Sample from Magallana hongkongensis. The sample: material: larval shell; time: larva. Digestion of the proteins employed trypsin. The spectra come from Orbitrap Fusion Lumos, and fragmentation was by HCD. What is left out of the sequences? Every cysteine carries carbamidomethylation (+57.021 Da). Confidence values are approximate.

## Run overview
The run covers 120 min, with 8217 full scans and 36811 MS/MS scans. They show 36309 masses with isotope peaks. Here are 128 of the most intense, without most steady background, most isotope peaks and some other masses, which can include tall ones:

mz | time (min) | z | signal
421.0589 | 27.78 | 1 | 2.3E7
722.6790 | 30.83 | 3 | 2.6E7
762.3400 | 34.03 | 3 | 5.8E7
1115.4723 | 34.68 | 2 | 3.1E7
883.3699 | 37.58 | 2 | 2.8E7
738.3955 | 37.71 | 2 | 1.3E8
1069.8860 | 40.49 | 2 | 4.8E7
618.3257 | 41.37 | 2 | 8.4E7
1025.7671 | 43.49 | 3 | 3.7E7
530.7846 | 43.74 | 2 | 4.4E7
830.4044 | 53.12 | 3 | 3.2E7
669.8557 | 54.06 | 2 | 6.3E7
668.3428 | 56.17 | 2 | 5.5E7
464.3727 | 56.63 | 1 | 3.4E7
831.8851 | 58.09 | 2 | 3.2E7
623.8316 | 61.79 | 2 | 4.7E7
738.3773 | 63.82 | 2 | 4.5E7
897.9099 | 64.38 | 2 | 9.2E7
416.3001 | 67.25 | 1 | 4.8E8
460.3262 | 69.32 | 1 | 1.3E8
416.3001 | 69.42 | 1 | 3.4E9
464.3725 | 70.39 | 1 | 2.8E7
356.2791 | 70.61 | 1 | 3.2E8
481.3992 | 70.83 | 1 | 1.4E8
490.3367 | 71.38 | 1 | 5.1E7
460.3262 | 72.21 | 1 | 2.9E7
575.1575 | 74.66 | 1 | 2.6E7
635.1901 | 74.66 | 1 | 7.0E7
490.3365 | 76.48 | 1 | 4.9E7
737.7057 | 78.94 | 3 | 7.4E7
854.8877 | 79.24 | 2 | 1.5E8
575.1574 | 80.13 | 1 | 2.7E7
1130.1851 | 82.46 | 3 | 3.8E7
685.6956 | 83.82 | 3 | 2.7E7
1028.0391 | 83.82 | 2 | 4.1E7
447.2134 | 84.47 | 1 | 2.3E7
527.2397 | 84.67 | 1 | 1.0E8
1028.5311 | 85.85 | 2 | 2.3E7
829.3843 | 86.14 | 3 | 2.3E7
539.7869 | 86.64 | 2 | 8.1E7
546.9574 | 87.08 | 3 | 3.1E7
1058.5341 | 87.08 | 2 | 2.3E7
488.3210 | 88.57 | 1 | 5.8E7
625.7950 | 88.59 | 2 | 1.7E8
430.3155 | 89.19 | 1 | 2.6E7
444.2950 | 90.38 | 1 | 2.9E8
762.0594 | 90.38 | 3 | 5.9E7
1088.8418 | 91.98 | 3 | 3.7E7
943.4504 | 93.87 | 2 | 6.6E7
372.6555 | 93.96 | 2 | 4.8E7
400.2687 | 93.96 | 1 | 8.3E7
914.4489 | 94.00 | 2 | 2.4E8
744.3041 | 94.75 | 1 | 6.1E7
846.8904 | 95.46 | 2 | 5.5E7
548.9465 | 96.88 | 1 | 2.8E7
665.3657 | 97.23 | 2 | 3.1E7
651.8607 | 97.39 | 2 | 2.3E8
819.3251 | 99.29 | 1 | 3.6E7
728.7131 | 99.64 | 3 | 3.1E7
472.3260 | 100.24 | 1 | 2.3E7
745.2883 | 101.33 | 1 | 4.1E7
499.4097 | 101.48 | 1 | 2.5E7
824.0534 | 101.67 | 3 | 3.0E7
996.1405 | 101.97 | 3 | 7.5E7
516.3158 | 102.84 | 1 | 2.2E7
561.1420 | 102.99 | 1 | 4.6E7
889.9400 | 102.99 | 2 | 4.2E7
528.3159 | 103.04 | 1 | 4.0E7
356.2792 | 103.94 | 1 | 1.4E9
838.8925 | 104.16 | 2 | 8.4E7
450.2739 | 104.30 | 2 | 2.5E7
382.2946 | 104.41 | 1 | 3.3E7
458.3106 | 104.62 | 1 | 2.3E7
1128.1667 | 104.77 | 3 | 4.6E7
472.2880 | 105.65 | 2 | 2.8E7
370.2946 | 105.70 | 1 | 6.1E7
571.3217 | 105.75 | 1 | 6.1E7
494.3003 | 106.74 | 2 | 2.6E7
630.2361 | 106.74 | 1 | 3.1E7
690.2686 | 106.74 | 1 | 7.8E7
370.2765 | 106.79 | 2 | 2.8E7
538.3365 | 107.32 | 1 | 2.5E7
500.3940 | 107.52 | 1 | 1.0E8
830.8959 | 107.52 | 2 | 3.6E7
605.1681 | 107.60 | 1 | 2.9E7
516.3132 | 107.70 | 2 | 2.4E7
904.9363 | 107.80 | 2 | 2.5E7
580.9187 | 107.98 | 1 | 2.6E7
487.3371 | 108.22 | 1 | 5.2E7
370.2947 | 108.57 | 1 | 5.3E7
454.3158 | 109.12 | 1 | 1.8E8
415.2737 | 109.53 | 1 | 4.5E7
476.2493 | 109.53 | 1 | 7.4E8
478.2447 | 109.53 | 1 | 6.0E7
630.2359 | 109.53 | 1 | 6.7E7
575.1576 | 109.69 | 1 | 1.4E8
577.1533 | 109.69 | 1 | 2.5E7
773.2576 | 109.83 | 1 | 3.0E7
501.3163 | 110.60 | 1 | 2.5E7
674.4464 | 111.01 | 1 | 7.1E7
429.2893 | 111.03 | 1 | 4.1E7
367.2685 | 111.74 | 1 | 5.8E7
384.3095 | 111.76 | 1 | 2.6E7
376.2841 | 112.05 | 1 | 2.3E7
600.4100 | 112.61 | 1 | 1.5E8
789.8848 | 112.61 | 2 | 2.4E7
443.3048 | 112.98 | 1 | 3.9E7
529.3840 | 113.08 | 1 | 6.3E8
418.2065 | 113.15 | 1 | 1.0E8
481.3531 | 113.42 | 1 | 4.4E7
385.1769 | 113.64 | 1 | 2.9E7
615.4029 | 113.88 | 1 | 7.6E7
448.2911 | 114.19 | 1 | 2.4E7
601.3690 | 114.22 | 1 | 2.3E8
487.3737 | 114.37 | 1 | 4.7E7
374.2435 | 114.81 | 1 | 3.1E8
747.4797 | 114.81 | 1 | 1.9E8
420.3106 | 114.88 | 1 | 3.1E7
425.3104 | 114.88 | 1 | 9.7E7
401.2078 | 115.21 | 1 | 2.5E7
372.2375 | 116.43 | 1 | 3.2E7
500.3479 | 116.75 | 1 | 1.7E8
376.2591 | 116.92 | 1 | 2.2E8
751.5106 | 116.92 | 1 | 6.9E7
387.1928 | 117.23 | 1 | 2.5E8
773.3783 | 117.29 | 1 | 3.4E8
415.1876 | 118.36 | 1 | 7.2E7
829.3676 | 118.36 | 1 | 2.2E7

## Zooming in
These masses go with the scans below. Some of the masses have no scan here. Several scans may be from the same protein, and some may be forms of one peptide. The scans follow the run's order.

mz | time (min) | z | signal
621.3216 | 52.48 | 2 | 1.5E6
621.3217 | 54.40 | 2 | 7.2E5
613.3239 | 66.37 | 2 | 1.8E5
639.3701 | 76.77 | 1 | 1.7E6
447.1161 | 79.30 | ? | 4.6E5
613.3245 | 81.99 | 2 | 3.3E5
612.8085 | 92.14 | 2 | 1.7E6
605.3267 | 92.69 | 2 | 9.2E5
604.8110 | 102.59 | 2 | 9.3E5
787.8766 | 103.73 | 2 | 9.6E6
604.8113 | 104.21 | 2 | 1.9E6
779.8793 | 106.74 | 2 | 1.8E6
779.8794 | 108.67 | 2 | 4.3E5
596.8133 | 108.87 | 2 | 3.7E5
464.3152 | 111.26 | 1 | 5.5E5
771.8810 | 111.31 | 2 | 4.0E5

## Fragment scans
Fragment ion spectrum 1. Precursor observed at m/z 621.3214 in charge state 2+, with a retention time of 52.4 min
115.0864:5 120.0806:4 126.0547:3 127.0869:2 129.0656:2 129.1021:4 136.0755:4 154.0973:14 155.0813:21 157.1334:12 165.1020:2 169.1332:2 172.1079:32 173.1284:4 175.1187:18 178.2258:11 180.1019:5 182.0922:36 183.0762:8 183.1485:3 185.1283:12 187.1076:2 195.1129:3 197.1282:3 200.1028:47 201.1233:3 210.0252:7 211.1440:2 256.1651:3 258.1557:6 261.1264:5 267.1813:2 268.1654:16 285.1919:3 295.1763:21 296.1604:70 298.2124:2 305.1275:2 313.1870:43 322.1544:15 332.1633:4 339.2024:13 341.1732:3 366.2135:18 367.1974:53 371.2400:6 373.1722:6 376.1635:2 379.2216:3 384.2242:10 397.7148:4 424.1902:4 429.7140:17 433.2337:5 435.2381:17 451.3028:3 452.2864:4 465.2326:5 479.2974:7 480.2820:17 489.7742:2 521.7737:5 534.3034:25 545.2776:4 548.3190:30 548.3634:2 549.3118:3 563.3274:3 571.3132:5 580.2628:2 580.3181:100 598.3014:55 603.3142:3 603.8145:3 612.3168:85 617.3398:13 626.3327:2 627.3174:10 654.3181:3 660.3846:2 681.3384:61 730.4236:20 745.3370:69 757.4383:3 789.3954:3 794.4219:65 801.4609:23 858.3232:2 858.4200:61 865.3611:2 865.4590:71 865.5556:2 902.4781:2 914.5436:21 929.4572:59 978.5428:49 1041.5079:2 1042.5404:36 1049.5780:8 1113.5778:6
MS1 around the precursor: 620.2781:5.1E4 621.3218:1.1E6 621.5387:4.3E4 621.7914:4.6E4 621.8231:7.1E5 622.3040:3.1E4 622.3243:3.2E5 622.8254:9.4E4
Sequence: QALALM(ox)YLM(ox)R - confident, 99%
Marked peaks: y1 (175.1187); y2 (322.1544); y3 (435.2381); y4 (598.3014); y5 (745.3370); y5++ (373.1722); y6 (858.4200); y6++ (429.7140); y7 (929.4572); y7++ (465.2326); y8 (1042.5404); y8++ (521.7737); y9 (1113.5778); b2 (200.1028); b3 (313.1870); b4 (384.2242); y2-CH4SO (258.1557); y2-NH3 (305.1275); y3-CH4SO (371.2400); y4-CH4SO (534.3034); y5-CH4SO (681.3384); y5-CH4SO++ (341.1732); y6-CH4SO (794.4219); y6-CH4SO++ (397.7148); y7-CH4SO (865.4590); y7-CH4SO++ (433.2337); y8-CH4SO (978.5428); y8-CH4SO++ (489.7742); y9-CH4SO (1049.5780); b2-H2O (182.0922); b2-NH3 (183.0762); b3-H2O (295.1763); b3-NH3 (296.1604); b4-H2O (366.2135); b4-NH3 (367.1974); b5-H2O (479.2974); b5-NH3 (480.2820); b6-H2O (626.3327); b6-NH3 (627.3174); b7-H2O (789.3954); b8-H2O (902.4781); a2 (172.1079); a3 (285.1919); prec-H2O++ (612.3168); int(AL-CO) (157.1334); int(AL) (185.1283); int(ALA) (256.1651); int(LM(ox)) (261.1264); int(LAL) (298.2124); int(ALM(ox)) (332.1633); int(LM(ox)Y) (424.1902); immonium Y (136.0755)

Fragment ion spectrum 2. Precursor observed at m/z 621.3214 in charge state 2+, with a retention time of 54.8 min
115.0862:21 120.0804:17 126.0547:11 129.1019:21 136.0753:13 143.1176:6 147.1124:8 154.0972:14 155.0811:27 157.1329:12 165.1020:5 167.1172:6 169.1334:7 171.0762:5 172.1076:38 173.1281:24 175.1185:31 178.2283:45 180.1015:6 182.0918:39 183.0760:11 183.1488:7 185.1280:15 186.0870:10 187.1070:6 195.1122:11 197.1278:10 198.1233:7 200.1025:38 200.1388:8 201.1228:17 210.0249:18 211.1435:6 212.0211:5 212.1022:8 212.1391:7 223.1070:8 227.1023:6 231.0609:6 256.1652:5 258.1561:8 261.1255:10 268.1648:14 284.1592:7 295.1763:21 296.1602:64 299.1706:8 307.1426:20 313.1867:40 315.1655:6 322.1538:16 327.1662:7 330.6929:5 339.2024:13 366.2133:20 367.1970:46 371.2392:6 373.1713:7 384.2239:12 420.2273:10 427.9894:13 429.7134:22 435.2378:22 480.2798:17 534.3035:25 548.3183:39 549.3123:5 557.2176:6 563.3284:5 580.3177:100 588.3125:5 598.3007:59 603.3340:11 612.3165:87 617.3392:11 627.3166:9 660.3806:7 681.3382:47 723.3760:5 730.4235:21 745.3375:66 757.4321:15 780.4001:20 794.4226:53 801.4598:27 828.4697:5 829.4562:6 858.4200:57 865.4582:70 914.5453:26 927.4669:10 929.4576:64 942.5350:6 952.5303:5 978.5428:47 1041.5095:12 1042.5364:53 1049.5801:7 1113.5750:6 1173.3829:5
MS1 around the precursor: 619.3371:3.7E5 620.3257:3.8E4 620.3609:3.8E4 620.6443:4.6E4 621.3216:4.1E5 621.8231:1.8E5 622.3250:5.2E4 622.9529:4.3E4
Same precursor as scan 1, but 2 min later. Shared peaks include scan 1's y4, y5, y5++, y6, y6++, y7, y8 and y9.
Sequence: QALALM(ox)YLM(ox)R - confident, 99%
Marked peaks: y1 (175.1185); y2 (322.1538); y3 (435.2378); y4 (598.3007); y5 (745.3375); y5++ (373.1713); y6 (858.4200); y6++ (429.7134); y7 (929.4576); y8 (1042.5364); y9 (1113.5750); b2 (200.1025); b3 (313.1867); b4 (384.2239); y2-CH4SO (258.1561); y3-CH4SO (371.2392); y4-CH4SO (534.3035); y5-CH4SO (681.3382); y6-CH4SO (794.4226); y7-CH4SO (865.4582); y8-CH4SO (978.5428); y9-CH4SO (1049.5801); b2-H2O (182.0918); b2-NH3 (183.0760); b3-H2O (295.1763); b3-NH3 (296.1602); b4-H2O (366.2133); b4-NH3 (367.1970); b5-NH3 (480.2798); b6-NH3 (627.3166); a2 (172.1076); prec-H2O++ (612.3165); int(AL-CO) (157.1329); int(AL) (185.1280); int(ALA) (256.1652); int(LM(ox)) (261.1255); immonium Y (136.0753)

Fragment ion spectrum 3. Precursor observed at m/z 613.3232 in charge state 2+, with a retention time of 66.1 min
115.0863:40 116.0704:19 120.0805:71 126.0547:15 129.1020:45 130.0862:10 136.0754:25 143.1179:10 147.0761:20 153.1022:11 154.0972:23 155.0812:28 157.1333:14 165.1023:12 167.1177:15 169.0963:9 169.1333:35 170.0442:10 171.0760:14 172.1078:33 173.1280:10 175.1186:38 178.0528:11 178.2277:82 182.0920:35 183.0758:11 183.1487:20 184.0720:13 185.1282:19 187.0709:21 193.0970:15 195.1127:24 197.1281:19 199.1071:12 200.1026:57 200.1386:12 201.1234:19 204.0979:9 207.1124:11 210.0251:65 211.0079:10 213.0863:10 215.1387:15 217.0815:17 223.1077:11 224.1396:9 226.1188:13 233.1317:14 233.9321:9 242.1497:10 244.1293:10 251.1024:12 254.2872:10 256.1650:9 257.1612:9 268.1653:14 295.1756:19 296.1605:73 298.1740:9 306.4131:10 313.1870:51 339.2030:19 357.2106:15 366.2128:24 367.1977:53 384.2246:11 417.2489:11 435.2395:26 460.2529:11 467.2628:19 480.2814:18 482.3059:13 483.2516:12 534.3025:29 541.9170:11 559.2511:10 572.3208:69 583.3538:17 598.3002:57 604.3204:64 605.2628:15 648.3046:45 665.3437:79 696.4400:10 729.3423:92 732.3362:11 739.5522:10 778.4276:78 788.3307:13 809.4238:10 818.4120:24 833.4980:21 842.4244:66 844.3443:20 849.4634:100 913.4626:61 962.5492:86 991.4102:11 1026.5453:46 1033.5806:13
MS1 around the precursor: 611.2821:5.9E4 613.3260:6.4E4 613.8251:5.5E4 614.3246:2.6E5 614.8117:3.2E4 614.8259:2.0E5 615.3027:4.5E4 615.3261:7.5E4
Compared with scan 1, the neutral mass is about 16.00 Da lighter. The peaks in common include that scan's b2, b3, b4, y1, y3 and y4. Shifted by that mass: that scan's y5 to 729.3423, y6 to 842.4244, y7 to 913.4626, y8 to 1026.5453.
Sequence: QALALMYLM(ox)R - confident, 99%
Marked peaks: y1 (175.1186); y3 (435.2395); y4 (598.3002); y5 (729.3423); y6 (842.4244); y7 (913.4626); y8 (1026.5453); b2 (200.1026); b3 (313.1870); b4 (384.2246); y4-CH4SO (534.3025); y5-CH4SO (665.3437); y6-CH4SO (778.4276); y7-CH4SO (849.4634); y8-CH4SO (962.5492); y9-CH4SO (1033.5806); b2-H2O (182.0920); b2-NH3 (183.0758); b3-H2O (295.1756); b3-NH3 (296.1605); b4-H2O (366.2128); b4-NH3 (367.1977); b5-NH3 (480.2814); a2 (172.1078); prec-H2O++ (604.3204); int(ALA) (256.1650); immonium Y (136.0754)

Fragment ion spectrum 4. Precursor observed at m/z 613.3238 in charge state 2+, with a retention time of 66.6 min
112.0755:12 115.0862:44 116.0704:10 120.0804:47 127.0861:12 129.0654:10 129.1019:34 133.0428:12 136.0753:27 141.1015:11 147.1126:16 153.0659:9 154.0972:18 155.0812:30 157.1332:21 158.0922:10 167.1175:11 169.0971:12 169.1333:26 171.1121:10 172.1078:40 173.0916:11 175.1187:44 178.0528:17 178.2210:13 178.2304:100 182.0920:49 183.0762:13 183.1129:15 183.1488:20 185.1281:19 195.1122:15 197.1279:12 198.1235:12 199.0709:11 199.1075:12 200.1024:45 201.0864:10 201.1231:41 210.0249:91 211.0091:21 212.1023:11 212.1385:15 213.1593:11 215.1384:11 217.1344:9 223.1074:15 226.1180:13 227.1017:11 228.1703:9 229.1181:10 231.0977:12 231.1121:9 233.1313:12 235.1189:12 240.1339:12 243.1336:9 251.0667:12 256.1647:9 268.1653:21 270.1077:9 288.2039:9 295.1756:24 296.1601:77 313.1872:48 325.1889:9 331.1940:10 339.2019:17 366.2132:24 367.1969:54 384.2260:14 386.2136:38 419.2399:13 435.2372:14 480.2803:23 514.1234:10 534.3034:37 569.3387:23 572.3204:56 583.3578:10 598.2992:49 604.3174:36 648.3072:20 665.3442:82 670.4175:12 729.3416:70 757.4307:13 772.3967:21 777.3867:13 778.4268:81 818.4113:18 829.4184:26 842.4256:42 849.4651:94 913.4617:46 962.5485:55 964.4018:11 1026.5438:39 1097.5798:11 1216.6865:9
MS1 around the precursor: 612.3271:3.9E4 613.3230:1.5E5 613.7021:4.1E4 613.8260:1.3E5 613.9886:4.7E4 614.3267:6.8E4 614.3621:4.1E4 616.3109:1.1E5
The same precursor as scan 3 and at about the same time. Shared peaks include that scan's b4, y1, y3, y4, y5, y6, y7 and y8.
Sequence: QALALMYLM(ox)R - confident, 98%
Marked peaks: y1 (175.1187); y3 (435.2372); y4 (598.2992); y5 (729.3416); y6 (842.4256); y7 (913.4617); y8 (1026.5438); y9 (1097.5798); b2 (200.1024); b3 (313.1872); b4 (384.2260); y1-NH3 (158.0922); y4-CH4SO (534.3034); y5-CH4SO (665.3442); y6-CH4SO (778.4268); y7-CH4SO (849.4651); y8-CH4SO (962.5485); b2-H2O (182.0920); b2-NH3 (183.0762); b3-H2O (295.1756); b3-NH3 (296.1601); b4-H2O (366.2132); b4-NH3 (367.1969); b5-NH3 (480.2803); a2 (172.1078); prec-H2O++ (604.3174); int(ALA) (256.1647); immonium Y (136.0753)

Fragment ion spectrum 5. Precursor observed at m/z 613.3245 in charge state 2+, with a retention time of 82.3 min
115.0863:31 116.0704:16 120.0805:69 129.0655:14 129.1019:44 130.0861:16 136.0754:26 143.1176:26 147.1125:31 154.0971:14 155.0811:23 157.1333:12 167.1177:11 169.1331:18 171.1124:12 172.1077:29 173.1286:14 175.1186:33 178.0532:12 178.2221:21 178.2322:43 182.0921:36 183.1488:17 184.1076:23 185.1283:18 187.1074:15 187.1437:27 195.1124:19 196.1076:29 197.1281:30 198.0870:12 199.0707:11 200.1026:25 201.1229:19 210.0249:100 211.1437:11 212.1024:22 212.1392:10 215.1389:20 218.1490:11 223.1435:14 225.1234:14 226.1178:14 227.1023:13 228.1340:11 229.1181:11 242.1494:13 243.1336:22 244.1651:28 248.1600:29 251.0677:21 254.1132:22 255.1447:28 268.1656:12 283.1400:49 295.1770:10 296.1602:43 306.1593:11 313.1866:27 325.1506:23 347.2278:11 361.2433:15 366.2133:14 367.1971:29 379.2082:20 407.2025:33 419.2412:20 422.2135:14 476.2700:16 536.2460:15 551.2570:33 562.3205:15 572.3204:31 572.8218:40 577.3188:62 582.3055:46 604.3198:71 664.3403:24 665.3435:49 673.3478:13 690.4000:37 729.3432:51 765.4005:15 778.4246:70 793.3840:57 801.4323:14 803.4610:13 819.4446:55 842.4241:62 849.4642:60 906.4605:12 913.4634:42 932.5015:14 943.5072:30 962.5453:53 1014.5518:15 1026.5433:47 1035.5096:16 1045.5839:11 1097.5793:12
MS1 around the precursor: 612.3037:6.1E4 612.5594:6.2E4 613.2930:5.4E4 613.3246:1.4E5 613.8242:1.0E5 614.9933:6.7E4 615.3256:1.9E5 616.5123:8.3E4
The same precursor as scan 4, but 16 min later. A modification may sit on another residue here, which would move the fragments between the two sites. Shared peaks include scan 4's b2, b3, y1, y5, y6, y7, y8 and y9.
Sequence: QALALM(ox)YLMR - confident, 99%
Marked peaks: y1 (175.1186); y2 (306.1593); y3 (419.2412); y4 (582.3055); y5 (729.3432); y6 (842.4241); y7 (913.4634); y8 (1026.5433); y9 (1097.5793); b2 (200.1026); b3 (313.1866); y5-CH4SO (665.3435); y6-CH4SO (778.4246); y7-CH4SO (849.4642); y8-CH4SO (962.5453); b2-H2O (182.0921); b3-H2O (295.1770); b3-NH3 (296.1602); b4-H2O (366.2133); b4-NH3 (367.1971); a2 (172.1077); prec-H2O++ (604.3198); immonium Y (136.0754)

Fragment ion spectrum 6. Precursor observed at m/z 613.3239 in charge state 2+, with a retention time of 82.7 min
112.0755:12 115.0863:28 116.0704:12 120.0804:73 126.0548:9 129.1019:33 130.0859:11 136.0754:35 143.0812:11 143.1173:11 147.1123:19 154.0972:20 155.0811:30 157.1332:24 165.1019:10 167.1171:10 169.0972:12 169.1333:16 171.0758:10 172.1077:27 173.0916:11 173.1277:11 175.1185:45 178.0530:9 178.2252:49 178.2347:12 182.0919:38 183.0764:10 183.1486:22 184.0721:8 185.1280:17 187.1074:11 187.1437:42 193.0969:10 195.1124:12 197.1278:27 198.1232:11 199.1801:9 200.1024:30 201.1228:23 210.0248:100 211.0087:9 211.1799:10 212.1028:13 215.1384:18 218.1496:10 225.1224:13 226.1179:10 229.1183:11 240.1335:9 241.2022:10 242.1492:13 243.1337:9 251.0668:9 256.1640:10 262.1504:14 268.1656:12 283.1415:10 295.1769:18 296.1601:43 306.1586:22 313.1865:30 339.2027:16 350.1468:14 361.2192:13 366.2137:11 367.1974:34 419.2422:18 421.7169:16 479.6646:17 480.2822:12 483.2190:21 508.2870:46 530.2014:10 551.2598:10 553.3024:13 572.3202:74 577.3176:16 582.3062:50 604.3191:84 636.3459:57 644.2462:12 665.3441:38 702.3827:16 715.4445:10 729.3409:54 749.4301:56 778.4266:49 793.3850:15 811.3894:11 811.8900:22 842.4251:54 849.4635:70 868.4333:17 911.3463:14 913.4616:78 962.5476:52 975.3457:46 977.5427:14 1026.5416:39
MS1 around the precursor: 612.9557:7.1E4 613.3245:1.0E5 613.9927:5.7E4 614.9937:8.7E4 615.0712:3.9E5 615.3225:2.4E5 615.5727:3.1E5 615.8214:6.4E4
Same precursor as scan 4, but 16 min later. A modification may sit on another residue here, which would move the fragments between the two sites. Recurring here: that scan's b2, b3, y1, y5, y6, y7 and y8.
Sequence: QALALM(ox)YLMR - confident, 99%
Marked peaks: y1 (175.1185); y2 (306.1586); y3 (419.2422); y4 (582.3062); y5 (729.3409); y6 (842.4251); y6++ (421.7169); y7 (913.4616); y8 (1026.5416); b2 (200.1024); b3 (313.1865); y5-CH4SO (665.3441); y6-CH4SO (778.4266); y7-CH4SO (849.4635); y8-CH4SO (962.5476); b2-H2O (182.0919); b2-NH3 (183.0764); b3-H2O (295.1769); b3-NH3 (296.1601); b4-H2O (366.2137); b4-NH3 (367.1974); b5-NH3 (480.2822); a2 (172.1077); prec-H2O++ (604.3191); int(ALA) (256.1640); immonium Y (136.0754)

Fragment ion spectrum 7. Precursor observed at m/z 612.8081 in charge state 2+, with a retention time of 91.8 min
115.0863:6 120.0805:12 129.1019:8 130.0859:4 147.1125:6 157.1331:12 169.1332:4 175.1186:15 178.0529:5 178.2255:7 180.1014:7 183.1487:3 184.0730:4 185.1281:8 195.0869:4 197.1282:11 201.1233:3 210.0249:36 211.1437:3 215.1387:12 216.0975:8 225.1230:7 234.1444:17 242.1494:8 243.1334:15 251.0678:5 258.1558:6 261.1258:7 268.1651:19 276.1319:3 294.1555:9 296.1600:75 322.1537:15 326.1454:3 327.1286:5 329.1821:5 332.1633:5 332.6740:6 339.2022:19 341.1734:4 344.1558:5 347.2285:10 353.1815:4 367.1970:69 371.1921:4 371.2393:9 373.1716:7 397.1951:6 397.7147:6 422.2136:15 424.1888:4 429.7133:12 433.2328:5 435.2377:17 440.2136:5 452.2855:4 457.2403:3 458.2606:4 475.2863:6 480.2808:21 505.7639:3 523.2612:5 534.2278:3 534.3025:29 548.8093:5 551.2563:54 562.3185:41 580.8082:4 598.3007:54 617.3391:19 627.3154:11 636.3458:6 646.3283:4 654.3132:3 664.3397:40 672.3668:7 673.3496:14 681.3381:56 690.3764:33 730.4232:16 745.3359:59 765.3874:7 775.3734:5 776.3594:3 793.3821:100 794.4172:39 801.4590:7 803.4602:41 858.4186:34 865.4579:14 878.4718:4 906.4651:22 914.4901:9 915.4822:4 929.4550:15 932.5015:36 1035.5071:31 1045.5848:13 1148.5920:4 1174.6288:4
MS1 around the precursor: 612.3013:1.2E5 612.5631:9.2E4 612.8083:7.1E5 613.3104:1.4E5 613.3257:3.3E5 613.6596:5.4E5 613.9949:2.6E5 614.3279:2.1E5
Relative to scan 3, this peptide measures about 1.03 Da lighter. The peaks in common include that scan's y1, y3 and y4.
Sequence: (pyro)-QALALM(ox)YLM(ox)R - confident, 98%
Marked peaks: y1 (175.1186); y2 (322.1537); y3 (435.2377); y4 (598.3007); y5 (745.3359); y5++ (373.1716); y6 (858.4186); y6++ (429.7133); y7 (929.4550); b3 (296.1600); b4 (367.1970); b5 (480.2808); b6 (627.3154); y2-CH4SO (258.1558); y3-CH4SO (371.2393); y4-CH4SO (534.3025); y5-CH4SO (681.3381); y5-CH4SO++ (341.1734); y6-CH4SO (794.4172); y6-CH4SO++ (397.7147); y7-CH4SO (865.4579); a3 (268.1651); a4 (339.2022); a5 (452.2855); prec-CH4SO++ (580.8082); int(ALM(ox)) (332.1633); int(LM(ox)Y) (424.1888)

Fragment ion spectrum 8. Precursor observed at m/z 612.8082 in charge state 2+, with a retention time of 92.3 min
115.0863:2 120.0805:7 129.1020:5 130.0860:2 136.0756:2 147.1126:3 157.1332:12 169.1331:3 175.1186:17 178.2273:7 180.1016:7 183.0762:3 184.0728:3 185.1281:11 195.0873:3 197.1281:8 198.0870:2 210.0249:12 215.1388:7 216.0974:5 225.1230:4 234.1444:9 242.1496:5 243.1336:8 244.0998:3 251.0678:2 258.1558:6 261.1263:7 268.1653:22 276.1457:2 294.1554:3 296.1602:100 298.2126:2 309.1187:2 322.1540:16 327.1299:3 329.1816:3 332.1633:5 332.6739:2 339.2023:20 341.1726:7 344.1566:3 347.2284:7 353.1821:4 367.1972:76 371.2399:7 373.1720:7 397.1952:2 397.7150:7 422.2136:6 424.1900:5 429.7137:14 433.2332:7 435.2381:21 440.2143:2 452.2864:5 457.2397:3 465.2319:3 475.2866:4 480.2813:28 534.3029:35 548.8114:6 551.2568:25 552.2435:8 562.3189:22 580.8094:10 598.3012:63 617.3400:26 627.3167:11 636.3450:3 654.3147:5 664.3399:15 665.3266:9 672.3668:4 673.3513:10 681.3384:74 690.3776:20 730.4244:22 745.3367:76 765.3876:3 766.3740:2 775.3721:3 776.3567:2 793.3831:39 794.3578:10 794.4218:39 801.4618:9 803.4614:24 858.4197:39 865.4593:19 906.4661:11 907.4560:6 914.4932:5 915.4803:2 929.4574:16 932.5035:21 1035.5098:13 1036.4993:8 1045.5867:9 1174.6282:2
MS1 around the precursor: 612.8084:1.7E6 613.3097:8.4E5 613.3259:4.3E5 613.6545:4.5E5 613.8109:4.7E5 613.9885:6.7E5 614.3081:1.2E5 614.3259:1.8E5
Same precursor as scan 7 and at about the same time. Recurring here: scan 7's y2, y3, y4, y5, y5++, y6, y6++ and y7.
Sequence: (pyro)-QALALM(ox)YLM(ox)R - confident, 99%
Marked peaks: y1 (175.1186); y2 (322.1540); y3 (435.2381); y4 (598.3012); y5 (745.3367); y5++ (373.1720); y6 (858.4197); y6++ (429.7137); y7 (929.4574); y7++ (465.2319); b2 (183.0762); b3 (296.1602); b4 (367.1972); b5 (480.2813); b6 (627.3167); y2-CH4SO (258.1558); y3-CH4SO (371.2399); y4-CH4SO (534.3029); y5-CH4SO (681.3384); y5-CH4SO++ (341.1726); y6-CH4SO (794.4218); y6-CH4SO++ (397.7150); y7-CH4SO (865.4593); y7-CH4SO++ (433.2332); a3 (268.1653); a4 (339.2023); a5 (452.2864); prec-CH4SO++ (580.8094); int(LAL) (298.2126); int(ALM(ox)) (332.1633); int(LM(ox)Y) (424.1900); immonium Y (136.0756)

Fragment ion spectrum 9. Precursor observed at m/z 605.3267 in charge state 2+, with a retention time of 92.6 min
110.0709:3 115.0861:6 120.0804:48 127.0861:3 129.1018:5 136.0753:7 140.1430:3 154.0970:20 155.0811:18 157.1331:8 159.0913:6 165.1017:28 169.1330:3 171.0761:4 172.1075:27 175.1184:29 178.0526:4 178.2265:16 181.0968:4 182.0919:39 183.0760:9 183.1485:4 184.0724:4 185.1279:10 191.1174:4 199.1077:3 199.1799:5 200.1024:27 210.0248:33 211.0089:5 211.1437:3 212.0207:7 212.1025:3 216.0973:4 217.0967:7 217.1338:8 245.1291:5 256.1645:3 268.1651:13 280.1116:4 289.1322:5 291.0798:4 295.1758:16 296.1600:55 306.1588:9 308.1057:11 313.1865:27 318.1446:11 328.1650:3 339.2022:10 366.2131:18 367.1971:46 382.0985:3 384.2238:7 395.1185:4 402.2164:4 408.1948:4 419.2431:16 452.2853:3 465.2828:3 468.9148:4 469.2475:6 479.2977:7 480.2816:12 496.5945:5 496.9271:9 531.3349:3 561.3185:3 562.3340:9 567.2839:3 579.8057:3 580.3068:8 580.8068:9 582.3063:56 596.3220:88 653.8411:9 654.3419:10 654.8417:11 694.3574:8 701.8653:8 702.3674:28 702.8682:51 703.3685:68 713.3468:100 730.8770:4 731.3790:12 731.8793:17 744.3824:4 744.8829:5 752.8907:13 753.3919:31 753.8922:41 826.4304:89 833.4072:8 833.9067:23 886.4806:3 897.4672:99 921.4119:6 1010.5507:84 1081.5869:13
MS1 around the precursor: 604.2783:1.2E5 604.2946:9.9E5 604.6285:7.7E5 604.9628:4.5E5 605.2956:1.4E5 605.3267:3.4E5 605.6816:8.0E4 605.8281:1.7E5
Compared with scan 3, this peptide measures about 15.99 Da lighter. The peaks in common include scan 3's b2, b3, b4 and y1. Shifted by that mass: that scan's y3 to 419.2431, y4 to 582.3063, y5 to 713.3468, y6 to 826.4304, y7 to 897.4672.
Sequence: QALALMYLMR - confident, 99%
Marked peaks: y1 (175.1184); y2 (306.1588); y3 (419.2431); y4 (582.3063); y5 (713.3468); y6 (826.4304); y7 (897.4672); y8 (1010.5507); y9 (1081.5869); b2 (200.1024); b3 (313.1865); b4 (384.2238); y2-NH3 (289.1322); y3-NH3 (402.2164); b2-H2O (182.0919); b2-NH3 (183.0760); b3-H2O (295.1758); b3-NH3 (296.1600); b4-H2O (366.2131); b4-NH3 (367.1971); b5-H2O (479.2977); b5-NH3 (480.2816); b8-H2O (886.4806); a2 (172.1075); prec-H2O++ (596.3220); int(AL-CO) (157.1331); int(AL) (185.1279); int(LM) (245.1291); int(ALA) (256.1645); int(LMY) (408.1948); immonium Y (136.0753)

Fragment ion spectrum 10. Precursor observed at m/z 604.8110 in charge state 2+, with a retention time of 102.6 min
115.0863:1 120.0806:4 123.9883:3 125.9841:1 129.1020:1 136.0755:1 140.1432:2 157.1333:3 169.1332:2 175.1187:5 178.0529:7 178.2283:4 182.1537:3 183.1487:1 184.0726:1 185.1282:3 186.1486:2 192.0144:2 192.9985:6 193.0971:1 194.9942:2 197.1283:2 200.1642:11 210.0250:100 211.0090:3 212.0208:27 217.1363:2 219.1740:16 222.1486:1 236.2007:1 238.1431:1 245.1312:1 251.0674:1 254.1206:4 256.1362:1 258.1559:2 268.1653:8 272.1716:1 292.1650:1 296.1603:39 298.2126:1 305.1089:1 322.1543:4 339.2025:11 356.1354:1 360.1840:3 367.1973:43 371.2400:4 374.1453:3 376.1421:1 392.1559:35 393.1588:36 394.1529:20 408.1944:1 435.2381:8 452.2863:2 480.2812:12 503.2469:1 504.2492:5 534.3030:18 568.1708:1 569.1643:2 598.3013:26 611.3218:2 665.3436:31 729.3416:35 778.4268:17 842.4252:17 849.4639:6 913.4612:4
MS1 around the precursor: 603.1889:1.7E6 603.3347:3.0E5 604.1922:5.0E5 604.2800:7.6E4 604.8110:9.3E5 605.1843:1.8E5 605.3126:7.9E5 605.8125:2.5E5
Against scan 7, the neutral mass is about 15.99 Da lighter. Recurring here: scan 7's b3, b4, b5, y1, y2, y3 and y4. Shifted by that mass: that scan's b6 to 611.3218, y5 to 729.3416, y6 to 842.4252, y7 to 913.4612.
Sequence: (pyro)-QALALMYLM(ox)R - confident, 99%
Marked peaks: y1 (175.1187); y2 (322.1543); y3 (435.2381); y4 (598.3013); y5 (729.3416); y6 (842.4252); y7 (913.4612); b3 (296.1603); b4 (367.1973); b5 (480.2812); b6 (611.3218); y2-CH4SO (258.1559); y3-CH4SO (371.2400); y4-CH4SO (534.3030); y5-CH4SO (665.3436); y6-CH4SO (778.4268); y7-CH4SO (849.4639); a3 (268.1653); a4 (339.2025); a5 (452.2863); int(LAL) (298.2126); int(LMY) (408.1944); immonium Y (136.0755)

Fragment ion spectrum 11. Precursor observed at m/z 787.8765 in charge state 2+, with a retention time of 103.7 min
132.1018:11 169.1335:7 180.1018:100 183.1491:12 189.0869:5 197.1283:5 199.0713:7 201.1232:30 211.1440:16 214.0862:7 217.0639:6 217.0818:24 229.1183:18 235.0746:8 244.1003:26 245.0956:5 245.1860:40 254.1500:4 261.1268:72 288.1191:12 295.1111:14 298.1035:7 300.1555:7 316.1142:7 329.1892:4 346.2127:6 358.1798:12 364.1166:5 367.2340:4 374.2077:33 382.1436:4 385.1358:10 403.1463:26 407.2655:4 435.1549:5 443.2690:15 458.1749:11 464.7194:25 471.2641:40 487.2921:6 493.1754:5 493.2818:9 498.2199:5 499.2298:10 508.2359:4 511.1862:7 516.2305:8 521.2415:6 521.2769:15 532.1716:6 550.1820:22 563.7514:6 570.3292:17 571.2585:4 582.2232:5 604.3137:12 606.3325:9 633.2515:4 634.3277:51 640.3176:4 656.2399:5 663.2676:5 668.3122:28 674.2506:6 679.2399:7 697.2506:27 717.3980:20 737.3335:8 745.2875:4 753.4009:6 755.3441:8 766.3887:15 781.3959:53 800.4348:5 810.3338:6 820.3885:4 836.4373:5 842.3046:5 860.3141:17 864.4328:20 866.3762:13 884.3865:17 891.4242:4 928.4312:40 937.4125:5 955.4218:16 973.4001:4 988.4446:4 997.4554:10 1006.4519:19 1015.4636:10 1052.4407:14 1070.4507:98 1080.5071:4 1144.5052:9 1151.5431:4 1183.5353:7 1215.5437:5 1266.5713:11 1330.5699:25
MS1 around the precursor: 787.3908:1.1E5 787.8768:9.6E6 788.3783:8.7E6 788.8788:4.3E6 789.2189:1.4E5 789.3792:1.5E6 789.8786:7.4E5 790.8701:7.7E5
Sequence: LM(ox)PLYFM(ox)SEADLL - confident, 99%
Marked peaks: y1 (132.1018); y2 (245.1860); b2 (261.1268); b3 (358.1798); b4 (471.2641); b5 (634.3277); b6 (781.3959); b7 (928.4312); b8 (1015.4636); b9 (1144.5052); b10 (1215.5437); b11 (1330.5699); b2-CH4SO (197.1283); b4-CH4SO (407.2655); b5-CH4SO (570.3292); b6-CH4SO (717.3980); b7-CH4SO (864.4328); b8-H2O (997.4554); b9-CH4SO (1080.5071); b10-CH4SO (1151.5431); b11-CH4SO (1266.5713); a4 (443.2690); a5 (606.3325); a6 (753.4009); int(SEA) (288.1191); int(EAD-H2O) (298.1035); int(ADL) (300.1555); int(EAD) (316.1142); int(M(ox)SE) (364.1166); int(PLY) (374.2077); int(FM(ox)S) (382.1436); int(SEAD) (403.1463); int(M(ox)SEA) (435.1549); int(YFM(ox)) (458.1749); int(FM(ox)SE) (511.1862); int(M(ox)PLY) (521.2415); int(PLYF) (521.2769); int(LYFM(ox)) (571.2585); int(PLYFM(ox)) (668.3122); int(PLYFM(ox)S) (755.3441)

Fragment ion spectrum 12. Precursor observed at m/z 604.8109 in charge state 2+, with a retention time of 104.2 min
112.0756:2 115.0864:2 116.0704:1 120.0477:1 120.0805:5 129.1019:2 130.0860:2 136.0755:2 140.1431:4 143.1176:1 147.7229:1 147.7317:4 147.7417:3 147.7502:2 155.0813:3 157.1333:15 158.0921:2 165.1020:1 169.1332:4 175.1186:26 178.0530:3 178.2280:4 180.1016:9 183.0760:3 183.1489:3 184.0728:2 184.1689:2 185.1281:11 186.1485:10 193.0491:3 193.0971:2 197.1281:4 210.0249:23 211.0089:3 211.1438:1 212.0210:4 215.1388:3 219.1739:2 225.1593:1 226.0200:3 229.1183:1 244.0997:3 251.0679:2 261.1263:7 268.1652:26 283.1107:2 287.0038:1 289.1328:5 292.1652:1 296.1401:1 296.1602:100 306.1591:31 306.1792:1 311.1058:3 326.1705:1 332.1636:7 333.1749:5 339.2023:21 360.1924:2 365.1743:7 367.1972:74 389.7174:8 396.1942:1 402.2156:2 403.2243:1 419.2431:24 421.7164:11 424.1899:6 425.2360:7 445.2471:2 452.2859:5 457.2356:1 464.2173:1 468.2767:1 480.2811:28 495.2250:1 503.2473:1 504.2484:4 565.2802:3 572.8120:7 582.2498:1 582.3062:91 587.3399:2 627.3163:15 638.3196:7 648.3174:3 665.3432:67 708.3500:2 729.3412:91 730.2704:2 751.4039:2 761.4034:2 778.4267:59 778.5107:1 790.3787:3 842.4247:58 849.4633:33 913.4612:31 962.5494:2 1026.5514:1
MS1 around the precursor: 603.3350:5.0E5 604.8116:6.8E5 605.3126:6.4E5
The same precursor as scan 10, but 2 min later. A modification may sit on another residue here, which would move the fragments between the two sites. The peaks in common include scan 10's b3, b4, b5, y1, y5, y6 and y7.
Sequence: (pyro)-QALALM(ox)YLMR - confident, 99%
Marked peaks: y1 (175.1186); y2 (306.1591); y3 (419.2431); y4 (582.3062); y5 (729.3412); y5++ (365.1743); y6 (842.4247); y6++ (421.7164); y7 (913.4612); y7++ (457.2356); y8 (1026.5514); b2 (183.0760); b3 (296.1602); b4 (367.1972); b5 (480.2811); b6 (627.3163); b7 (790.3787); y1-NH3 (158.0921); y2-NH3 (289.1328); y3-NH3 (402.2156); y4-NH3 (565.2802); y5-CH4SO (665.3432); y5-CH4SO++ (333.1749); y6-CH4SO (778.4267); y6-CH4SO++ (389.7174); y7-CH4SO (849.4633); y7-CH4SO++ (425.2360); y8-CH4SO (962.5494); a2 (155.0813); a3 (268.1652); a4 (339.2023); a5 (452.2859); prec-CH4SO++ (572.8120); int(AL-CO) (157.1333); int(AL) (185.1281); int(LM(ox)) (261.1263); int(M(ox)Y-CO) (283.1107); int(M(ox)Y) (311.1058); int(ALM(ox)) (332.1636); int(LM(ox)Y) (424.1899); int(LALM(ox)) (445.2471); int(ALM(ox)Y) (495.2250); immonium Y (136.0755)

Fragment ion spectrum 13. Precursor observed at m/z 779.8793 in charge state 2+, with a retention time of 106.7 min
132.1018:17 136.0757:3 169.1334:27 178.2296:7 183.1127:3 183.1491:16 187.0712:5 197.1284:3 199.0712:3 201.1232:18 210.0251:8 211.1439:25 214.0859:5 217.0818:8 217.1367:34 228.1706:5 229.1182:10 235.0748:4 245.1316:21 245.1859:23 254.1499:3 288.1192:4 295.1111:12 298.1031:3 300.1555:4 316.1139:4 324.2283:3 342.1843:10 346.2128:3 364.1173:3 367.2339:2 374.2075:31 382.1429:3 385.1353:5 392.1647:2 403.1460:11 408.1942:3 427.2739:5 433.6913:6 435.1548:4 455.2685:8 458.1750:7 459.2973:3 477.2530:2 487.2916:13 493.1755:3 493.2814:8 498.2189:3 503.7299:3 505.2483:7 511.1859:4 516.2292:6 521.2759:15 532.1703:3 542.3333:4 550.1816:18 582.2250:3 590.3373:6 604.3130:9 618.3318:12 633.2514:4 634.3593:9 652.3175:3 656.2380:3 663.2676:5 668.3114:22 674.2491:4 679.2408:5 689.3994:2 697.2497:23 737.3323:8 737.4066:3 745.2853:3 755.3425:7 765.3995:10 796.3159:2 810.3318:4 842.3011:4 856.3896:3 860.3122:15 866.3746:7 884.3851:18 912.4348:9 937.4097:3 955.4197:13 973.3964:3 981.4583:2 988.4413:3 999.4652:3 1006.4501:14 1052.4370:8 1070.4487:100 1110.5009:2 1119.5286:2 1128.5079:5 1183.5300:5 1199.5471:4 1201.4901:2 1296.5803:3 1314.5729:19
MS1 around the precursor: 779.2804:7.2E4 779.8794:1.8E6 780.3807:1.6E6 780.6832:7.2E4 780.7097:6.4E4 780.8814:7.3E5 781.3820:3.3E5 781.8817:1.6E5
Relative to scan 11, the neutral mass is about 15.99 Da lighter. The peaks in common include scan 11's y1 and y2. Shifted by that mass: that scan's b2 to 245.1316, b3 to 342.1843, b4 to 455.2685, b5 to 618.3318, b6 to 765.3995.
Sequence: LMPLYFM(ox)SEADLL - confident, 99%
Marked peaks: y1 (132.1018); y2 (245.1859); b2 (245.1316); b3 (342.1843); b4 (455.2685); b5 (618.3318); b6 (765.3995); b7 (912.4348); b8 (999.4652); b9 (1128.5079); b10 (1199.5471); b11 (1314.5729); b8-H2O (981.4583); b9-H2O (1110.5009); a2 (217.1367); a4 (427.2739); a5 (590.3373); a6 (737.4066); int(SEA) (288.1192); int(EAD-H2O) (298.1031); int(ADL) (300.1555); int(EAD) (316.1139); int(M(ox)SE) (364.1173); int(PLY) (374.2075); int(FM(ox)S) (382.1429); int(SEAD) (403.1460); int(M(ox)SEA) (435.1548); int(YFM(ox)) (458.1750); int(MPLY) (505.2483); int(FM(ox)SE) (511.1859); int(PLYF) (521.2759); int(PLYFM(ox)) (668.3114); int(PLYFM(ox)S) (755.3425); immonium Y (136.0757)

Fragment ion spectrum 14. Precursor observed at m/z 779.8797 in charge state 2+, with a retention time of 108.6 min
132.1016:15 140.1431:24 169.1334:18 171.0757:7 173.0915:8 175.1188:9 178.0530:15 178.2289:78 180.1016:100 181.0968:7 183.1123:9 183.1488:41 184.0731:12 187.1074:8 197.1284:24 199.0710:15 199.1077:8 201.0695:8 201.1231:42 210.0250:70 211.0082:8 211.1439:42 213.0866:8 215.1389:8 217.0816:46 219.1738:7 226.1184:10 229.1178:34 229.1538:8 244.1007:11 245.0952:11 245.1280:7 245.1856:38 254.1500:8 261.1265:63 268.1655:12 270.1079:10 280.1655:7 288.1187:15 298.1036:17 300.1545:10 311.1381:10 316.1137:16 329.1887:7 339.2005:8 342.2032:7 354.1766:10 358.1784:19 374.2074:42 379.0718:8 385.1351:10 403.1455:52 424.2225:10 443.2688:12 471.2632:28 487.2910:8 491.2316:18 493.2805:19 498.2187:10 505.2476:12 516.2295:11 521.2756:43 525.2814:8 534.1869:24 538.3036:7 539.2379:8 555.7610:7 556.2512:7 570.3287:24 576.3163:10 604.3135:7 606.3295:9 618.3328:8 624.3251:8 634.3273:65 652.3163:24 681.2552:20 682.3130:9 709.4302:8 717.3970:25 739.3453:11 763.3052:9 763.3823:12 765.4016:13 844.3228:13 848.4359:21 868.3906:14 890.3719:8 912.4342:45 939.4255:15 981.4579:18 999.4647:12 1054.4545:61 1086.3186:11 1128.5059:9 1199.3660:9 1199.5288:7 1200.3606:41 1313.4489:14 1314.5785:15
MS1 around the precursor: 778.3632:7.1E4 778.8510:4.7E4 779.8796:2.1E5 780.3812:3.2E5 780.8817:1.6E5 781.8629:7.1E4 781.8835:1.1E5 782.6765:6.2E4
Same precursor as scan 13, but 2 min later. A modification may sit on another residue here, which would move the fragments between the two sites. Recurring here: scan 13's b7, b8, b9, b11, y1 and y2.
Sequence: LM(ox)PLYFMSEADLL - confident, 99%
Marked peaks: y1 (132.1016); y2 (245.1856); b2 (261.1265); b3 (358.1784); b4 (471.2632); b5 (634.3273); b7 (912.4342); b8 (999.4647); b9 (1128.5059); b11 (1314.5785); y3-H2O (342.2032); b2-CH4SO (197.1284); b5-CH4SO (570.3287); b6-CH4SO (717.3970); b6-H2O (763.3823); b7-CH4SO (848.4359); b8-H2O (981.4579); a4 (443.2688); a5 (606.3295)

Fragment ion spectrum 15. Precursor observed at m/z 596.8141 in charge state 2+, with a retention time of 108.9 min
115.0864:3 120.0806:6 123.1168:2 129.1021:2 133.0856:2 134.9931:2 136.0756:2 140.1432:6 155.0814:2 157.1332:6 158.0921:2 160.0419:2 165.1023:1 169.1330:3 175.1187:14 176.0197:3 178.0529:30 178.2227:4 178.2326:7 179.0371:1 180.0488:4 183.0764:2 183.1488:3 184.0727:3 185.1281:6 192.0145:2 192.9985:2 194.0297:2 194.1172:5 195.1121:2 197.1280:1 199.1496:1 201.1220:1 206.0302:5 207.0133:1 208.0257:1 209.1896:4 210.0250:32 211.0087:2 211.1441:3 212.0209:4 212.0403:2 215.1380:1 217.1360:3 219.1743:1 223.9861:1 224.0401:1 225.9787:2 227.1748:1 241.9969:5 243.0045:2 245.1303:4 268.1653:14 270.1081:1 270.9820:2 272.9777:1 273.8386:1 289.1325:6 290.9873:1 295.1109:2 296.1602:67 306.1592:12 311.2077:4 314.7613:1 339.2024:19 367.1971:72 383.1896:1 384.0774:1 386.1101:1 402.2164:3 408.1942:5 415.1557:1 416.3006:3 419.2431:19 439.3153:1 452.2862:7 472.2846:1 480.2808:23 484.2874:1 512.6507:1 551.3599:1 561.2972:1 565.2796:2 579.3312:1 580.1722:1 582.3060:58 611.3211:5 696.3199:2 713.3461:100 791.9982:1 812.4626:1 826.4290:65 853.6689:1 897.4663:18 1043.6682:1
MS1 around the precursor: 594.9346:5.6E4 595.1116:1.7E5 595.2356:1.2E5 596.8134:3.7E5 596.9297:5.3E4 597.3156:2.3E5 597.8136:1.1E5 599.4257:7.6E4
Against scan 12, the neutral mass is about 15.99 Da lighter. The peaks in common include that scan's b2, b3, b4, b5, y1, y2, y3 and y4. Shifted by that mass: that scan's b6 to 611.3211, y5 to 713.3461, y6 to 826.4290, y7 to 897.4663.
Sequence: (pyro)-QALALMYLMR - confident, 99%
Marked peaks: y1 (175.1187); y2 (306.1592); y3 (419.2431); y4 (582.3060); y5 (713.3461); y6 (826.4290); y7 (897.4663); b2 (183.0764); b3 (296.1602); b4 (367.1971); b5 (480.2808); b6 (611.3211); y1-NH3 (158.0921); y2-NH3 (289.1325); y3-NH3 (402.2164); y4-NH3 (565.2796); y5-NH3 (696.3199); a2 (155.0814); a3 (268.1653); a4 (339.2024); a5 (452.2862); int(AL-CO) (157.1332); int(AL) (185.1281); int(LM-CO) (217.1360); int(LM) (245.1303); int(MY) (295.1109); int(LMY) (408.1942); immonium Y (136.0756)

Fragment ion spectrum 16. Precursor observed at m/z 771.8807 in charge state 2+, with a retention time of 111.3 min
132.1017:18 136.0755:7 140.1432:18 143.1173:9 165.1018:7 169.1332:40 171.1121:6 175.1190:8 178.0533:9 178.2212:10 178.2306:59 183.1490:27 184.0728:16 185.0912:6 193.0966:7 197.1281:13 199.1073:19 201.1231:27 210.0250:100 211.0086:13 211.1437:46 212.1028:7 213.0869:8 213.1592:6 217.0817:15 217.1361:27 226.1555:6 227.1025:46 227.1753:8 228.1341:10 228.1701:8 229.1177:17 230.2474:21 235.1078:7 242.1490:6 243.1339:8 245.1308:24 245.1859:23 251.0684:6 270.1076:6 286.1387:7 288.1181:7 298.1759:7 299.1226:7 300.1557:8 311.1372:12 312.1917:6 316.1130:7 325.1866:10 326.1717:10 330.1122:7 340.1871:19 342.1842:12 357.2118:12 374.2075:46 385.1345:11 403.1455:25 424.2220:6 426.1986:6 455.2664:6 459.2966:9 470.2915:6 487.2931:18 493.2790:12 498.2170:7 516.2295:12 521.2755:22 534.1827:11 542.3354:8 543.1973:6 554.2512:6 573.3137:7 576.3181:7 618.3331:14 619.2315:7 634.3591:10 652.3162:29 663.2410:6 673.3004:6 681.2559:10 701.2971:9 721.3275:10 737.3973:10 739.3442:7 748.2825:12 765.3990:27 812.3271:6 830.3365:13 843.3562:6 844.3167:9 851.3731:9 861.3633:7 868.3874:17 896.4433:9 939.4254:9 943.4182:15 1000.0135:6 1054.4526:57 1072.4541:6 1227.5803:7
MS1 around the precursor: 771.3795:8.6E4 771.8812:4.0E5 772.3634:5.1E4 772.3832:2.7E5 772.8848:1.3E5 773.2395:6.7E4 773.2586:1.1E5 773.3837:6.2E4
Against scan 13, this peptide measures about 16.00 Da lighter. Recurring here: that scan's b2, b3, b4, b5, b6, y1 and y2. Shifted by that mass: scan 13's b7 to 896.4433.
Sequence: LMPLYFMSEADLL - fairly confident, 90%
Marked peaks: y1 (132.1017); y2 (245.1859); b2 (245.1308); b3 (342.1842); b4 (455.2664); b5 (618.3331); b6 (765.3990); b7 (896.4433); y2-H2O (227.1753); a2 (217.1361); immonium Y (136.0755)

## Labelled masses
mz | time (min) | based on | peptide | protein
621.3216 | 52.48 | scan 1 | QALALM(ox)YLM(ox)R | Uncharacterized protein (A0A8W8M5U3)
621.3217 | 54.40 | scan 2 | QALALM(ox)YLM(ox)R | Uncharacterized protein (A0A8W8M5U3)
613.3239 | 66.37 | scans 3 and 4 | QALALMYLM(ox)R | Uncharacterized protein (A0A8W8M5U3)
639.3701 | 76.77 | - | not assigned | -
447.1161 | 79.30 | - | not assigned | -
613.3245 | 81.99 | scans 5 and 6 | QALALM(ox)YLMR | Uncharacterized protein (A0A8W8M5U3)
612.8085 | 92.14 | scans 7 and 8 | (pyro)-QALALM(ox)YLM(ox)R | Uncharacterized protein (A0A8W8M5U3)
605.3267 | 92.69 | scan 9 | QALALMYLMR | Uncharacterized protein (A0A8W8M5U3)
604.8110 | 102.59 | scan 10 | (pyro)-QALALMYLM(ox)R | Uncharacterized protein (A0A8W8M5U3)
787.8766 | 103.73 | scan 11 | LM(ox)PLYFM(ox)SEADLL | Uncharacterized protein (A0A8W8M5U3)
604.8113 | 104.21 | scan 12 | (pyro)-QALALM(ox)YLMR | Uncharacterized protein (A0A8W8M5U3)
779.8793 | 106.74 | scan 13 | LMPLYFM(ox)SEADLL | Uncharacterized protein (A0A8W8M5U3)
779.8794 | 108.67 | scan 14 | LM(ox)PLYFMSEADLL | Uncharacterized protein (A0A8W8M5U3)
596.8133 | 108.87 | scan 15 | (pyro)-QALALMYLMR | Uncharacterized protein (A0A8W8M5U3)
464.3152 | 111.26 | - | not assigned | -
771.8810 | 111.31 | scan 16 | LMPLYFMSEADLL | Uncharacterized protein (A0A8W8M5U3)

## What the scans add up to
- Scans 1, 2, 3, 4, 5, 6, 7, 8, 9, 10, 11, 12, 13, 14, 15 and 16: 2 peptides of Uncharacterized protein (A0A8W8M5U3, Magallana gigas). These scans cover residues 52-61 and 76-88 of its 88 residues.